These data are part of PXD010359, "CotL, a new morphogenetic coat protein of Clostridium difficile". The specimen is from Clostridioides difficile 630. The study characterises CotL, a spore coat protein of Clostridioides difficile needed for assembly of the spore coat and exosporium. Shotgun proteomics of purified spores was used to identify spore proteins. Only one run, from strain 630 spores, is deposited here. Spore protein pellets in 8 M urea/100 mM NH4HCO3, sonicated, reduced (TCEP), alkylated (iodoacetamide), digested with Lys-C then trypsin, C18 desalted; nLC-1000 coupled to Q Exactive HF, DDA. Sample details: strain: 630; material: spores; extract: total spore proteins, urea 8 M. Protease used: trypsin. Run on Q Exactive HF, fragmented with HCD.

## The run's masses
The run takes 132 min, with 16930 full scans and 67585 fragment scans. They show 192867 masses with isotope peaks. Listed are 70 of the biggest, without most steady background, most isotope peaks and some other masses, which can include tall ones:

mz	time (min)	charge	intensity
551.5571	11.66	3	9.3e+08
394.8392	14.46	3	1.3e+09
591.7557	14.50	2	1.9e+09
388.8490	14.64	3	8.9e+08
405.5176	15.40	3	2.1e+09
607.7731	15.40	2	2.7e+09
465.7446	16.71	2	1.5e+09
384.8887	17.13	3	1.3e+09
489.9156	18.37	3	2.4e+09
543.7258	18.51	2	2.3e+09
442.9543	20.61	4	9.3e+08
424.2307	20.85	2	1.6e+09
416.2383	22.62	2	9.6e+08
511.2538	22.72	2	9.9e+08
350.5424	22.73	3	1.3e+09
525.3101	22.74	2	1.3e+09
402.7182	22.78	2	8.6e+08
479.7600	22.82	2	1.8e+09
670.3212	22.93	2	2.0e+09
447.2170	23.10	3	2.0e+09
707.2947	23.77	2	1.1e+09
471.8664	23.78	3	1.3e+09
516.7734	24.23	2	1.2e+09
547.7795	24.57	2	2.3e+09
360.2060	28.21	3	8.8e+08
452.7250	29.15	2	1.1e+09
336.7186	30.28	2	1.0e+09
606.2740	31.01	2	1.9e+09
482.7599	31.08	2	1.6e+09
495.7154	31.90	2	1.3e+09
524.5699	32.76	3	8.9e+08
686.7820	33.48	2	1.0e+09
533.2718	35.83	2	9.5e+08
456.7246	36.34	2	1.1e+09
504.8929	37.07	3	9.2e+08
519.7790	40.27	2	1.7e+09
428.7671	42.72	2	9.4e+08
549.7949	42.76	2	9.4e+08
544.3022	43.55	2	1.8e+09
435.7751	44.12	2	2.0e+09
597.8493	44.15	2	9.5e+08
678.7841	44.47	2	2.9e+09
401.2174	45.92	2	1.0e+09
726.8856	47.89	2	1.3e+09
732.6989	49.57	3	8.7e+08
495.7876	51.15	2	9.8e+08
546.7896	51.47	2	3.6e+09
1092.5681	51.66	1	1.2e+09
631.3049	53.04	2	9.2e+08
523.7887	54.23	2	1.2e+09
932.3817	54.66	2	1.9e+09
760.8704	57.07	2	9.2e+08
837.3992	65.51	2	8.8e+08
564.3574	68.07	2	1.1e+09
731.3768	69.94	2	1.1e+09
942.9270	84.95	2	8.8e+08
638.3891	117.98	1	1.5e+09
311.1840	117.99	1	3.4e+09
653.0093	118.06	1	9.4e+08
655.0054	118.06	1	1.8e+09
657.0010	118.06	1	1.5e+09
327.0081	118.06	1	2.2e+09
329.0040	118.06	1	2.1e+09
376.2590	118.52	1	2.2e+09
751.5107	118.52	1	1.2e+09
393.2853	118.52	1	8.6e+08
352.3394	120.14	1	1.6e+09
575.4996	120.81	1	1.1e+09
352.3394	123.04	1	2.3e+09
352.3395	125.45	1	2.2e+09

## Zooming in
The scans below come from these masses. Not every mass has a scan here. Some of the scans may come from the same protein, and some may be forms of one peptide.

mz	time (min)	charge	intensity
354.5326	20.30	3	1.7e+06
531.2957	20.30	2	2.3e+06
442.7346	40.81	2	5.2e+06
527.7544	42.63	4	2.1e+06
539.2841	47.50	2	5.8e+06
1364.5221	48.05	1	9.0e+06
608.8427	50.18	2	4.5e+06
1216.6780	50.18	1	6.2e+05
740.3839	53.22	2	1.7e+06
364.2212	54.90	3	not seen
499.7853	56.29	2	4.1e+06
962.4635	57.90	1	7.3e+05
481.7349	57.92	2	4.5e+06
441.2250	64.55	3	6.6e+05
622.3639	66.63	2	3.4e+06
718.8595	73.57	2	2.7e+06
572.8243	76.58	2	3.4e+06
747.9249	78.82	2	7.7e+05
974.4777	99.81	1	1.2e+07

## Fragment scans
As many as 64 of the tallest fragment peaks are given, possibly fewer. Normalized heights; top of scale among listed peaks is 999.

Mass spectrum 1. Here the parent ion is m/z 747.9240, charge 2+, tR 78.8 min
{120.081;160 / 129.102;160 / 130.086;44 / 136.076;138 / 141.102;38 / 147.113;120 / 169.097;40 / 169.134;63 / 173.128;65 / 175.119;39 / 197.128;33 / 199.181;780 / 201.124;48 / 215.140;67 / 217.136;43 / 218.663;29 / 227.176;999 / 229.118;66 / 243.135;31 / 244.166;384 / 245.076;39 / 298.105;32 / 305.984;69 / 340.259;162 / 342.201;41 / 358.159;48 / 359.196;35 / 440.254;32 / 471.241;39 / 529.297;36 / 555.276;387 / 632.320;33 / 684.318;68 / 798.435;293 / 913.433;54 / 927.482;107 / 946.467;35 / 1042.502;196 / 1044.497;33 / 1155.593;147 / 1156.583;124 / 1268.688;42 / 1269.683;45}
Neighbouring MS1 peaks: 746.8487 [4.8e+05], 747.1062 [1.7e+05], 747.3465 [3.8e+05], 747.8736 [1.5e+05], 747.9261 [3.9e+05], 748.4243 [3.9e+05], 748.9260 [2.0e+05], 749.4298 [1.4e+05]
Top hit: ILILDEPTAGLDPK (near certain, 99%)
From: ABC-type transport system, multidrug-family ATP-binding protein (CD630_18890, Q187K0)
Peak assignments: y1-H2O (129.102), y1-NH3 (130.086), y1 (147.113), a2 (199.181), int. LD-CO (201.124), b2 (227.176), int. LD (229.118), y2 (244.166), int. DE (245.076), b3 (340.259), int. ILD (342.201), int. LDE (358.159), y3 (359.196), int. PTAGL (440.254), y5 (529.297), int. PTAGLD (555.276), y8 (798.435), y9 (927.482), y10 (1042.502), y11 (1155.593), y12 (1268.688), y12 13C (1269.683)

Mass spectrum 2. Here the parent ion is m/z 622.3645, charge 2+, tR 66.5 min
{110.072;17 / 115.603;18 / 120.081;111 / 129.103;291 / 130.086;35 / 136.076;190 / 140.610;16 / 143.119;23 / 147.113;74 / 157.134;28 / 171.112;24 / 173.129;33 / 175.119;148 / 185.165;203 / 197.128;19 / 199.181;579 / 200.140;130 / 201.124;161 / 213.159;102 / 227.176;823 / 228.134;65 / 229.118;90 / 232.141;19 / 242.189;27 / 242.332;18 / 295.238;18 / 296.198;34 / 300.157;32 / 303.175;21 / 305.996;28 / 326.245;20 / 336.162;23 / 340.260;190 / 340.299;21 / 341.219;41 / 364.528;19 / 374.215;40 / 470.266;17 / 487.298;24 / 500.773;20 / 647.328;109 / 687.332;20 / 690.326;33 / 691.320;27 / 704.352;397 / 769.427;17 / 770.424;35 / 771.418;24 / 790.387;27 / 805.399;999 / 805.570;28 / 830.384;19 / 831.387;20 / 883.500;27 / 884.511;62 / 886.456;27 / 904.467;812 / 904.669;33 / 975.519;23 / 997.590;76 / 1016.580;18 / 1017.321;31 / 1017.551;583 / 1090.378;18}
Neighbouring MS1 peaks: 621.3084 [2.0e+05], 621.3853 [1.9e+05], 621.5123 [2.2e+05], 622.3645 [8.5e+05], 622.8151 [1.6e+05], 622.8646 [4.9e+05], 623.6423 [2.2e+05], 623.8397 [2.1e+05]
Top hit: LLIVTGC(cam)LAQR (near certain, 99%)
From: Ribosomal protein uS12 methylthiotransferase RimO (rimO, Q18BJ2)
Peak assignments: int. VT-CO (173.129), y1 (175.119), int. IV-CO (185.165), a2 (199.181), int. VT (201.124), int. IV (213.159), b2 (227.176), y2 (303.175), int. LIV (326.245), b3 (340.260), y3 (374.215), y4 (487.298), y5 (647.328), y6 (704.352), y7 (805.399), y8-H2O (886.456), y8 (904.467), y9 (1017.551)

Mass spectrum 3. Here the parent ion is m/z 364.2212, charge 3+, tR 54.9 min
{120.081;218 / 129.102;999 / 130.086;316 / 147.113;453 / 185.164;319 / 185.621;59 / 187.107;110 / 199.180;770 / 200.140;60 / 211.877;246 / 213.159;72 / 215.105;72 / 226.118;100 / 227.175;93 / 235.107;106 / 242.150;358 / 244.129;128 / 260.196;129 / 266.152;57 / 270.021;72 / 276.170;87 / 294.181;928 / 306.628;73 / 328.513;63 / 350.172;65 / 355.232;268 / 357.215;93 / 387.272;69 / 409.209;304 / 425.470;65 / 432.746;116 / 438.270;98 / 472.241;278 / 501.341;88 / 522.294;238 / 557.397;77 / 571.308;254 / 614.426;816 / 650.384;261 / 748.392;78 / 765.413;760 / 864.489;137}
Top hit: IIVDKIDFK (near certain, 99%)
From: ABC-type transport system, multidrug-family ATP-binding protein (CD630_18890, Q187K0)
Peak assignments: immonium F (120.081), y1-H2O (129.102), y1-NH3 (130.086), y1 (147.113), int. IV-CO (185.164), a2 (199.180), int. IV (213.159), b2 (227.175), int. DK (244.129), y2-H2O (276.170), y2 (294.181), int. DKI (357.215), y3 (409.209), y7²⁺ (432.746), int. DKID (472.241), y4 (522.294), y5 (650.384), y6-NH3 (748.392), y6 (765.413), y7 (864.489)

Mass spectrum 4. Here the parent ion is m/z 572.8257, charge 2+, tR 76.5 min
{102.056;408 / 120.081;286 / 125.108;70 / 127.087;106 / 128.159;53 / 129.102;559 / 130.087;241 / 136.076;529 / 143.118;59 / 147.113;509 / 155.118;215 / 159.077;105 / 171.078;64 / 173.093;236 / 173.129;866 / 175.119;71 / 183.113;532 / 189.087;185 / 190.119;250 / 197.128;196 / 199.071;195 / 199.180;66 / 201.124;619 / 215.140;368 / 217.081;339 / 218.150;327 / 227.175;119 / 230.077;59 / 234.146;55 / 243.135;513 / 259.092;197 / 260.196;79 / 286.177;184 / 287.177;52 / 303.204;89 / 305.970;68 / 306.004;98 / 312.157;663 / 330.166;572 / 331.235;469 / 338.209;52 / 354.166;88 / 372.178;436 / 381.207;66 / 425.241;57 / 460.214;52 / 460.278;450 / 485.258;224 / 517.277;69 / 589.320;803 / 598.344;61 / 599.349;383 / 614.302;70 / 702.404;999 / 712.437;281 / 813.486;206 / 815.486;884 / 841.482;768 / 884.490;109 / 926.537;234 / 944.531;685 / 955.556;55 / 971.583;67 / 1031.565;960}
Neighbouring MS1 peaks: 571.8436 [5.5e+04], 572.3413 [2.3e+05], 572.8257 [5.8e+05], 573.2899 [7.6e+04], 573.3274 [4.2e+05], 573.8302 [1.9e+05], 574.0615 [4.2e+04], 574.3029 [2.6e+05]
Top hit: LSELLEELAK (near certain, 99%)
From: Ribosomal protein uS12 methylthiotransferase RimO (rimO, Q18BJ2)
Peak assignments: immonium E (102.056), y1-H2O (129.102), y1-NH3 (130.087), y1 (147.113), a2 (173.129), b2-H2O (183.113), int. SE-CO (189.087), int. SE-H2O (199.071), int. LL-CO (199.180), b2 (201.124), int. EL-CO (215.140), int. SE (217.081), y2 (218.150), int. LL (227.175), int. EL (243.135), int. EE (259.092), b3-H2O (312.157), b3 (330.166), y3 (331.235), int. LEE-H2O (354.166), int. LEE (372.178), b4-H2O (425.241), y4 (460.278), int. ELLE (485.258), y5 (589.320), y6 (702.404), y7 (815.486), y8 (944.531), y9 (1031.565)

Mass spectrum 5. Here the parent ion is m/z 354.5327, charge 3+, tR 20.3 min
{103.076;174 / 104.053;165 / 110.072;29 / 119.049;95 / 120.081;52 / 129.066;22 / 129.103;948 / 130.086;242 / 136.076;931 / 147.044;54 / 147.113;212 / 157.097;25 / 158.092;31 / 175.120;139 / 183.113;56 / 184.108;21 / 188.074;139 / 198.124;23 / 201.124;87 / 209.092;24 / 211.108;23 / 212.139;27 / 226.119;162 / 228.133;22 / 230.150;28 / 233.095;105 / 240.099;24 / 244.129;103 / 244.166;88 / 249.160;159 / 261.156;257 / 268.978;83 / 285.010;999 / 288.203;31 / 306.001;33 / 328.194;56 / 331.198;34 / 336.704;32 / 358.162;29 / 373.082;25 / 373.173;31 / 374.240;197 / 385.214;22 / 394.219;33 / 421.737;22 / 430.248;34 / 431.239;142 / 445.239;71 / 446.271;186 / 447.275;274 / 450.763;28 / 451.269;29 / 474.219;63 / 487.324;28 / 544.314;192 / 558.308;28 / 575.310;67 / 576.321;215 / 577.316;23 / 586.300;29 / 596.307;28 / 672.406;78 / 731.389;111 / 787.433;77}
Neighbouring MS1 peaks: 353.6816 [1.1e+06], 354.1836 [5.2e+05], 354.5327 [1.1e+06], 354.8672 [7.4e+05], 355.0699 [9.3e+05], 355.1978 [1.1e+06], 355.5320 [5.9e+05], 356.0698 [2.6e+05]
Top hit: TTKEDILNK (near certain, 99%)
From: Ribosomal protein uS12 methylthiotransferase RimO (rimO, Q18BJ2)
Peak assignments: y1-H2O (129.103), y1-NH3 (130.086), y1 (147.113), b3-H2O²⁺ (157.097), y2-NH3 (244.129), y4²⁺ (244.166), y2 (261.156), b3 (331.198), y3 (374.240), y7-NH3²⁺ (421.737), y7²⁺ (430.248), y4 (487.324), y6 (731.389)

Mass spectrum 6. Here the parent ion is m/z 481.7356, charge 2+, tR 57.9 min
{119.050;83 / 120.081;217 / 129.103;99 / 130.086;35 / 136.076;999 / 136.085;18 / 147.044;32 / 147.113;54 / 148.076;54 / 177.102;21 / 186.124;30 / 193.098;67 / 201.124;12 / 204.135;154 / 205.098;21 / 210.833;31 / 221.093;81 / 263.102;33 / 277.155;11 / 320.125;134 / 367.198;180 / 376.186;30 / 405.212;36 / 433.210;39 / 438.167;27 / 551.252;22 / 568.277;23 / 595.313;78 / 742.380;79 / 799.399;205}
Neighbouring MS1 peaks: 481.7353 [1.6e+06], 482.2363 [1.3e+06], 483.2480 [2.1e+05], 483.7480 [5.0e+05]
Top hit: YGFDLYGK (near certain, 99%)
From: Ribosomal protein uS12 methylthiotransferase RimO (rimO, Q18BJ2)
Peak assignments: immonium F (120.081), y1-H2O (129.103), y1-NH3 (130.086), immonium Y (136.076), y1 (147.113), int. GF-CO (177.102), y2-H2O (186.124), a2 (193.098), y2 (204.135), int. GF (205.098), b2 (221.093), int. FD (263.102), int. LY (277.155), int. GFD (320.125), y3 (367.198), int. FDL (376.186), int. GFDL (433.210), y5 (595.313), y6 (742.380), y7 (799.399)

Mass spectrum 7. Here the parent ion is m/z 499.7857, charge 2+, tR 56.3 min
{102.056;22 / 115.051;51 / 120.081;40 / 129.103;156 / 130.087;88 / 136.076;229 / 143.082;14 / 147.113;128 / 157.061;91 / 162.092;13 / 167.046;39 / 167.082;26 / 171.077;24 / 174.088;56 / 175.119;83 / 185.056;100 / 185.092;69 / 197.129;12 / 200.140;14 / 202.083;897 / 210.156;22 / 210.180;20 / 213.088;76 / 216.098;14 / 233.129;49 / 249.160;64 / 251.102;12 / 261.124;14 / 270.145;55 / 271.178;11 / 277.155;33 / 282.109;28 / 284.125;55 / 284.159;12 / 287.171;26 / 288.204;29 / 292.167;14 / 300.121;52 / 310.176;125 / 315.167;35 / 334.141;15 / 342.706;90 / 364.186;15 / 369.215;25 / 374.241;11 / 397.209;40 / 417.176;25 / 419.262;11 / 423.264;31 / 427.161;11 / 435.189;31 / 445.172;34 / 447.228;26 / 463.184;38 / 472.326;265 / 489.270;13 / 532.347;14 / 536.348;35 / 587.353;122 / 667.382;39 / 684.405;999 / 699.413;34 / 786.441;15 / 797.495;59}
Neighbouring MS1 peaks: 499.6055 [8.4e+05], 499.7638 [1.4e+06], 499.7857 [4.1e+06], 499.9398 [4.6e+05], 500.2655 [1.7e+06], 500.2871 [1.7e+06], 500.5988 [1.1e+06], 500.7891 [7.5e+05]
Top hit: SNIPDAILR (near certain, 99%)
From: Ribosomal protein uS12 methylthiotransferase RimO (rimO, Q18BJ2)
Peak assignments: a2 (174.088), y1 (175.119), b2-NH3 (185.056), int. PD-CO (185.092), b2 (202.083), int. PD (213.088), y2-NH3 (271.178), int. PDA (284.125), a3 (287.171), y2 (288.204), b3 (315.167), y6²⁺ (342.706), int. IPDA (397.209), y4 (472.326), y5 (587.353), y6-NH3 (667.382), y6 (684.405), y7 (797.495)

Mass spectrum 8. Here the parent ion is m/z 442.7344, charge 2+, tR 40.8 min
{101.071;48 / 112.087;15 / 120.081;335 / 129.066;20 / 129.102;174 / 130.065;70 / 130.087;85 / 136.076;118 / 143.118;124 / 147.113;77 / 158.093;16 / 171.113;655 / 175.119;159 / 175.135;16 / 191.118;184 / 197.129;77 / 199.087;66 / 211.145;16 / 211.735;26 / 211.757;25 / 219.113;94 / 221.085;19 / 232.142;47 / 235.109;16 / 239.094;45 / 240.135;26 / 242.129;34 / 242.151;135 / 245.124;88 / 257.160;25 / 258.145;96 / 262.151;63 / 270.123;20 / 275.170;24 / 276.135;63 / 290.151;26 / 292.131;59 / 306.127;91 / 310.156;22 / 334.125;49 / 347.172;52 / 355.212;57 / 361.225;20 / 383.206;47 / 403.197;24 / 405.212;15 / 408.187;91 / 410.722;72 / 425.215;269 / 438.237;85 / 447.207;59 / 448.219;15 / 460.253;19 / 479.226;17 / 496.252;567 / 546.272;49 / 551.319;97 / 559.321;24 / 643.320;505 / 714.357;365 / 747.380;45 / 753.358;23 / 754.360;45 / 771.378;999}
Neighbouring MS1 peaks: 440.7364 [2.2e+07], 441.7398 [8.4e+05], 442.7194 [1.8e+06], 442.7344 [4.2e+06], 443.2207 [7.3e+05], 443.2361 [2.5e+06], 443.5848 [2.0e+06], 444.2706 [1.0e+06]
Top hit: LGAFAYSR (near certain, 99%)
From: Ribosomal protein uS12 methylthiotransferase RimO (rimO, Q18BJ2)
Peak assignments: int. GA-CO (101.071), immonium R-NH3 (112.087), immonium F (120.081), int. GA (129.066), immonium Y (136.076), a2 (143.118), y1-NH3 (158.093), b2 (171.113), y1 (175.119), int. AF-CO (191.118), int. AF (219.113), int. AY (235.109), b3 (242.151), y2-NH3 (245.124), y2 (262.151), int. GAF (276.135), int. AFA (290.151), int. GAFA (347.172), y3-NH3 (408.187), y3 (425.215), b5 (460.253), y4-NH3 (479.226), y4 (496.252), y5 (643.320), y6 (714.357), y7-NH3 (754.360), y7 (771.378)

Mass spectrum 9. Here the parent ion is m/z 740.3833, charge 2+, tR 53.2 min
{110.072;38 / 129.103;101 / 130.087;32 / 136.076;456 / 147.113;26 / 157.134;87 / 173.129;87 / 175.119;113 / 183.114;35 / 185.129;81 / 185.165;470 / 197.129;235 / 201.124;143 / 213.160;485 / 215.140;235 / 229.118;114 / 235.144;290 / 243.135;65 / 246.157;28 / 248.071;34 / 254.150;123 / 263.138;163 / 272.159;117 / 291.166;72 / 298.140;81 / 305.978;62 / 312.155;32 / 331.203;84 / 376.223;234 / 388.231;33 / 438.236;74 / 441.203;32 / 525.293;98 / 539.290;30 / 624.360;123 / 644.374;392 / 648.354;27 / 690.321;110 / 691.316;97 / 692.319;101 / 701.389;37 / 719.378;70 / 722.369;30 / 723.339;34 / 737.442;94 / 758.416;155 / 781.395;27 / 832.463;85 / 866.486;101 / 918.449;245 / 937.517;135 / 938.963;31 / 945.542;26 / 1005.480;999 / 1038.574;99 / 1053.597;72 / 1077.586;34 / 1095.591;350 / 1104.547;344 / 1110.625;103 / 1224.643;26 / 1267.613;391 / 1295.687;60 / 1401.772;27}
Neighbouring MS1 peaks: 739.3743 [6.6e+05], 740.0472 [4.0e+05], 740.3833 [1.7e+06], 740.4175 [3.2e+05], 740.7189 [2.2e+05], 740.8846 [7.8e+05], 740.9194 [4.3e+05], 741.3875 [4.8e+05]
Top hit: IVYVSC(cam)NPSTLAR (near certain, 99%)
From: 23S rRNA (Uracil-5-)-methyltransferase RumA (23S rRNA(M-5-U1939)-methyltransferase) (rumA, A0AB74R196)
Peak assignments: immonium Y (136.076), int. LA-CO (157.134), y1 (175.119), int. LA (185.129), a2 (185.165), int. TL-H2O (197.129), b2 (213.160), int. TL (215.140), int. VY-CO (235.144), y2 (246.157), int. SC(cam) (248.071), int. VY (263.138), b3 (376.223), y6 (644.374), y7 (758.416), y8 (918.449), y9 (1005.480), y10 (1104.547), y11 (1267.613)

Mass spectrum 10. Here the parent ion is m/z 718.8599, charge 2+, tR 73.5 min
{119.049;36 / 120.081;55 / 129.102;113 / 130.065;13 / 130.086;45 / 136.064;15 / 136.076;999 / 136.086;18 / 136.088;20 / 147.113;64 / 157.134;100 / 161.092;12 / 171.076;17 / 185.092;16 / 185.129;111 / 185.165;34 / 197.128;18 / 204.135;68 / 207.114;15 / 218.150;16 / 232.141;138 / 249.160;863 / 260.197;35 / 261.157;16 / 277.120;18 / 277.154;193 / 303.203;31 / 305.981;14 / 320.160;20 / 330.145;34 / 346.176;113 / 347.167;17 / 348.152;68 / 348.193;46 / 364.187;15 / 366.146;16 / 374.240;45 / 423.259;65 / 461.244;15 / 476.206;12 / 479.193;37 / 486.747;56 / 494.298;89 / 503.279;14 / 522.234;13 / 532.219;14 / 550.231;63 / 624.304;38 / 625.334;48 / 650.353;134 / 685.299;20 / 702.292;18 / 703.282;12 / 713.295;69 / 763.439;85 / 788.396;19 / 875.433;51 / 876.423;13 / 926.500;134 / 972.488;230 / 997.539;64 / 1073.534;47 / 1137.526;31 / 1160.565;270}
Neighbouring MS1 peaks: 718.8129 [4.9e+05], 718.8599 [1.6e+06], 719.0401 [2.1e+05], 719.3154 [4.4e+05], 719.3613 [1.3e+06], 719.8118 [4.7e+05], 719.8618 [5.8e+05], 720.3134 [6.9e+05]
Top hit: YISTPSYMAYLK (toss-up, 50%) / YLSTPSYMAYLK (toss-up, 50%)
From: Ribosomal protein uS12 methylthiotransferase RimO (rimO, Q18BJ2)
Peak assignments for the leading candidate: y1-H2O (129.102), y1-NH3 (130.086), immonium Y (136.076), y1 (147.113), int. PS (185.092), a2 (249.160), y2 (260.197), b2 (277.154), b3-H2O (346.176), int. AYL (348.193), b3 (364.187), int. YMA (366.146), y3 (423.259), int. PSYM (479.193), y8²⁺ (486.747), y4 (494.298), int. PSYMA (550.231), y5 (625.334), int. PSYMAY (713.295), y6 (788.396), y7 (875.433), y8 (972.488), y9 (1073.534), y10 (1160.565)

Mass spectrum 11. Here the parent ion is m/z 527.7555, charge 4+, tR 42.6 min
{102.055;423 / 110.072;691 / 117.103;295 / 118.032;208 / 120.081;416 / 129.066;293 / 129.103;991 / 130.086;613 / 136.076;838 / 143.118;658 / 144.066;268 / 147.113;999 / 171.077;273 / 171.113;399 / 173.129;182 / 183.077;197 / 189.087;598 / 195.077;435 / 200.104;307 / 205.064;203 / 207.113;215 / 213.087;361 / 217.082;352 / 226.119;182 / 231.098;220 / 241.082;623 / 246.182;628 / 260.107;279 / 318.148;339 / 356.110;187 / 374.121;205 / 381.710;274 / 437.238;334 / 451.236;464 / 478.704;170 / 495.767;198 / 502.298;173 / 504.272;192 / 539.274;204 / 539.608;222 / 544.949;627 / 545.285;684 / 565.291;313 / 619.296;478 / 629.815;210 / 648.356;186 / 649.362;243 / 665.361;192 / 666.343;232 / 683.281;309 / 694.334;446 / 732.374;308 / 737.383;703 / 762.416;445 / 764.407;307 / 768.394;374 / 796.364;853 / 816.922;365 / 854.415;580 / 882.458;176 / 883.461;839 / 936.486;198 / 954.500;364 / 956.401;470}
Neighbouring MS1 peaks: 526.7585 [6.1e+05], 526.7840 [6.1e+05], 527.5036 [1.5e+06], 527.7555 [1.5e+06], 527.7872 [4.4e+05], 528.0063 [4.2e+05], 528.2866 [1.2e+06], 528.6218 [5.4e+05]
Top hit: EEDTPADRLPNHIDEEVK at M+1 (very likely, 90%)
From: Ribosomal protein uS12 methylthiotransferase RimO (rimO, Q18BJ2)
Peak assignments: a1 (102.055), immonium H (110.072), y1-H2O (129.103), y1-NH3 (130.086), y1 (147.113), a2 (231.098), b2-H2O (241.082), y2 (246.182), b3-H2O (356.110), b3 (374.121), y4 (504.272), y14³⁺ (544.949), y14³⁺ 13C (545.285), y5 (619.296), y6 (732.374), y13²⁺ (768.394), y14²⁺ (816.922)

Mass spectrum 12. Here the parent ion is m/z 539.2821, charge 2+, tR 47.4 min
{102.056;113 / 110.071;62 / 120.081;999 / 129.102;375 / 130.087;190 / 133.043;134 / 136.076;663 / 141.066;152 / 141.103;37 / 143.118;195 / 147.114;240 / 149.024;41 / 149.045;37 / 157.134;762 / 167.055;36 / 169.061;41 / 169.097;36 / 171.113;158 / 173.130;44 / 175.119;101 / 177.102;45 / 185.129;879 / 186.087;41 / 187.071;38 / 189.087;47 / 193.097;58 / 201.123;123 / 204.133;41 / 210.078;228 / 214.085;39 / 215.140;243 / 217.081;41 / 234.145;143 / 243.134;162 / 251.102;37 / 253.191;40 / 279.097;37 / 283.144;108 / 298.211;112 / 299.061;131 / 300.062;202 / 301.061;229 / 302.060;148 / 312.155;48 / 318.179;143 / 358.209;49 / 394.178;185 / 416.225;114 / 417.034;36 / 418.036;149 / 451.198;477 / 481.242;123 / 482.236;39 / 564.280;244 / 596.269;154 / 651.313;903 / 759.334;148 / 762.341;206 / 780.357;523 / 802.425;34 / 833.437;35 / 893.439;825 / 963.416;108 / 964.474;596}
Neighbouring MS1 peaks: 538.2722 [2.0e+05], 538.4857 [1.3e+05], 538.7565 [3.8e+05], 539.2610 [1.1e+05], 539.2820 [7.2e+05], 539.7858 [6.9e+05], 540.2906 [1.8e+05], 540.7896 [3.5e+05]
Top hit: IALESLGC(cam)SK (near certain, 99%)
From: Ribosomal protein uS12 methylthiotransferase RimO (rimO, Q18BJ2)
Peak assignments: immonium E (102.056), y1-H2O (129.102), y1-NH3 (130.087), immonium C(cam) (133.043), int. LG-CO (143.118), y1 (147.114), a2 (157.134), int. LG (171.113), int. SL-CO (173.130), b2 (185.129), int. ES-CO (189.087), int. SL (201.123), int. LE-CO (215.140), int. ES (217.081), y2 (234.145), int. LE (243.134), b3 (298.211), y3 (394.178), y4 (451.198), y5 (564.280), y6 (651.313), y7-H2O (762.341), y7 (780.357), y8 (893.439), y9 (964.474)

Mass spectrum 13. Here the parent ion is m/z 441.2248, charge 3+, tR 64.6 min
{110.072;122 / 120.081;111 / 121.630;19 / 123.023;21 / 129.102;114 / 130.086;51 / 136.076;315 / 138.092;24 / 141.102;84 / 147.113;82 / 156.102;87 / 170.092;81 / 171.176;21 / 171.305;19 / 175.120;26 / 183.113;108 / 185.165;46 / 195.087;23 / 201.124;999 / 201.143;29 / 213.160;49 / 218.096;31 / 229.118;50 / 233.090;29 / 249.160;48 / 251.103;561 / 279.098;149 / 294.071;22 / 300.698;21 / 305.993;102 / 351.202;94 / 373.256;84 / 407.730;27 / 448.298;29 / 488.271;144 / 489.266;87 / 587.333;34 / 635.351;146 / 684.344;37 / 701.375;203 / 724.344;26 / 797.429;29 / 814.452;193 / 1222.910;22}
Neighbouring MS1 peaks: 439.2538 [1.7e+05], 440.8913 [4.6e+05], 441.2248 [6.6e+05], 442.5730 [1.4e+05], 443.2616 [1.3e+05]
Top hit: DLDYLNVHGFK at M+1 (near certain, 99%)
From: 23S rRNA (Uracil-5-)-methyltransferase RumA (23S rRNA(M-5-U1939)-methyltransferase) (rumA, A0AB74R196)
Peak assignments: immonium H (110.072), immonium F (120.081), y1-H2O (129.102), y1-NH3 (130.086), immonium Y (136.076), y1 (147.113), int. HG (195.087), a2 (201.124), b2 (229.118), int. DY-CO (251.103), int. DY (279.098), y3 (351.202), y7²⁺ (407.730), y4 (488.271), y8²⁺ (489.266), y5 (587.333), y6-NH3 (684.344), y6 (701.375), y7-NH3 (797.429), y7 (814.452)

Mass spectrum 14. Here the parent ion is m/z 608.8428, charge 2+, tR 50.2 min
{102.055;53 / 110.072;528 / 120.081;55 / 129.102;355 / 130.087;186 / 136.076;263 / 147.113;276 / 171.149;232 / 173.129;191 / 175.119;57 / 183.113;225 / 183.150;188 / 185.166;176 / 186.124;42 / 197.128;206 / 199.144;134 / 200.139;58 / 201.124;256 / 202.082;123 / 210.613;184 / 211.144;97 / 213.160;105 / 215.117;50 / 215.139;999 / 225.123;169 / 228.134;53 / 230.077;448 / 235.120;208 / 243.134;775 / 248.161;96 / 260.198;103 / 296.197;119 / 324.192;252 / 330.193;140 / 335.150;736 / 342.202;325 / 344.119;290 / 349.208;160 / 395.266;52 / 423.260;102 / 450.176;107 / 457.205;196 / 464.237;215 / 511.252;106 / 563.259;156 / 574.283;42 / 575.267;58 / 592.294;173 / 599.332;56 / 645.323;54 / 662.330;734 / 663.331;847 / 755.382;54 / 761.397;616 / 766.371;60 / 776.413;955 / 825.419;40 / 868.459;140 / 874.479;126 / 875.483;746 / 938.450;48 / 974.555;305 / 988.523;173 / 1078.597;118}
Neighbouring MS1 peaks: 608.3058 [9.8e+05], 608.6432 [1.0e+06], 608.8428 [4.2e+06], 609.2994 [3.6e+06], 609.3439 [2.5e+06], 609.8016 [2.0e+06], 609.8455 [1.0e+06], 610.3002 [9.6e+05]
Top hit: ELVVIAQDTTK (near certain, 99%)
From: Ribosomal protein uS12 methylthiotransferase RimO (rimO, Q18BJ2)
Peak assignments: a1 (102.055), y1-H2O (129.102), y1-NH3 (130.087), y1 (147.113), int. VV-CO (171.149), int. LV-CO (185.166), int. VV (199.144), int. LV (213.160), a2 (215.139), b2-H2O (225.123), b2 (243.134), y2 (248.161), b3-H2O (324.192), b3 (342.202), y3 (349.208), b4-H2O (423.260), y4 (464.237), y5-H2O (574.283), y5-NH3 (575.267), y5 (592.294), y6-H2O (645.323), y6 (663.331), y7 (776.413), y8 (875.483), y9 (974.555)

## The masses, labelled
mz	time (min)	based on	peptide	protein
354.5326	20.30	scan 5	TTKEDILNK	rimO
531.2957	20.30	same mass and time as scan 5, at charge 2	TTKEDILNK	rimO
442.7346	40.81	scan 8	LGAFAYSR	rimO
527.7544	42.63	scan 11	EEDTPADRLPNHIDEEVK at M+1	rimO
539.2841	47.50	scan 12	IALESLGC(cam)SK	rimO
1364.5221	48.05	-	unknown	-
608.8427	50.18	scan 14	ELVVIAQDTTK	rimO
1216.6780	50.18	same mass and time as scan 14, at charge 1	ELVVIAQDTTK	rimO
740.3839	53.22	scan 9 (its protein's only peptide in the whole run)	IVYVSC(cam)NPSTLAR	rumA (rests on one peptide)
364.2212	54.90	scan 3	IIVDKIDFK	ABC-type transport system, multidrug-family ATP-binding protein (Q187K0)
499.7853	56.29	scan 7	SNIPDAILR	rimO
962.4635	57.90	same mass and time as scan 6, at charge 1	YGFDLYGK	rimO
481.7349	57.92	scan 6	YGFDLYGK	rimO
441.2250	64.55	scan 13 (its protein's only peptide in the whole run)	DLDYLNVHGFK at M+1	rumA (rests on one peptide)
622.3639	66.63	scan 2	LLIVTGC(cam)LAQR	rimO
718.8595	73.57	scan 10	YISTPSYMAYLK (I or L uncertain)	rimO
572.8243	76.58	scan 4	LSELLEELAK	rimO
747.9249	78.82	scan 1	ILILDEPTAGLDPK	ABC-type transport system, multidrug-family ATP-binding protein (Q187K0)
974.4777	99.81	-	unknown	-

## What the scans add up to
- Scans 1 and 3: 2 peptides of ABC-type transport system, multidrug-family ATP-binding protein (CD630_18890, Q187K0). These scans cover residues 16-24 and 153-166 of its 288 residues.
- Scans 2, 4, 5, 6, 7, 8, 10, 11, 12 and 14: 10 peptides of Ribosomal protein uS12 methylthiotransferase RimO (rimO, Q18BJ2). These scans cover residues 4-13, 75-85, 139-150, 193-211, 214-223, 277-285, 291-299 and 329-354 of its 444 residues.
- Scans 9 and 13: 2 peptides of 23S rRNA (Uracil-5-)-methyltransferase RumA (23S rRNA(M-5-U1939)-methyltransferase) (rumA, A0AB74R196). These scans cover residues 404-427 of its 544 residues.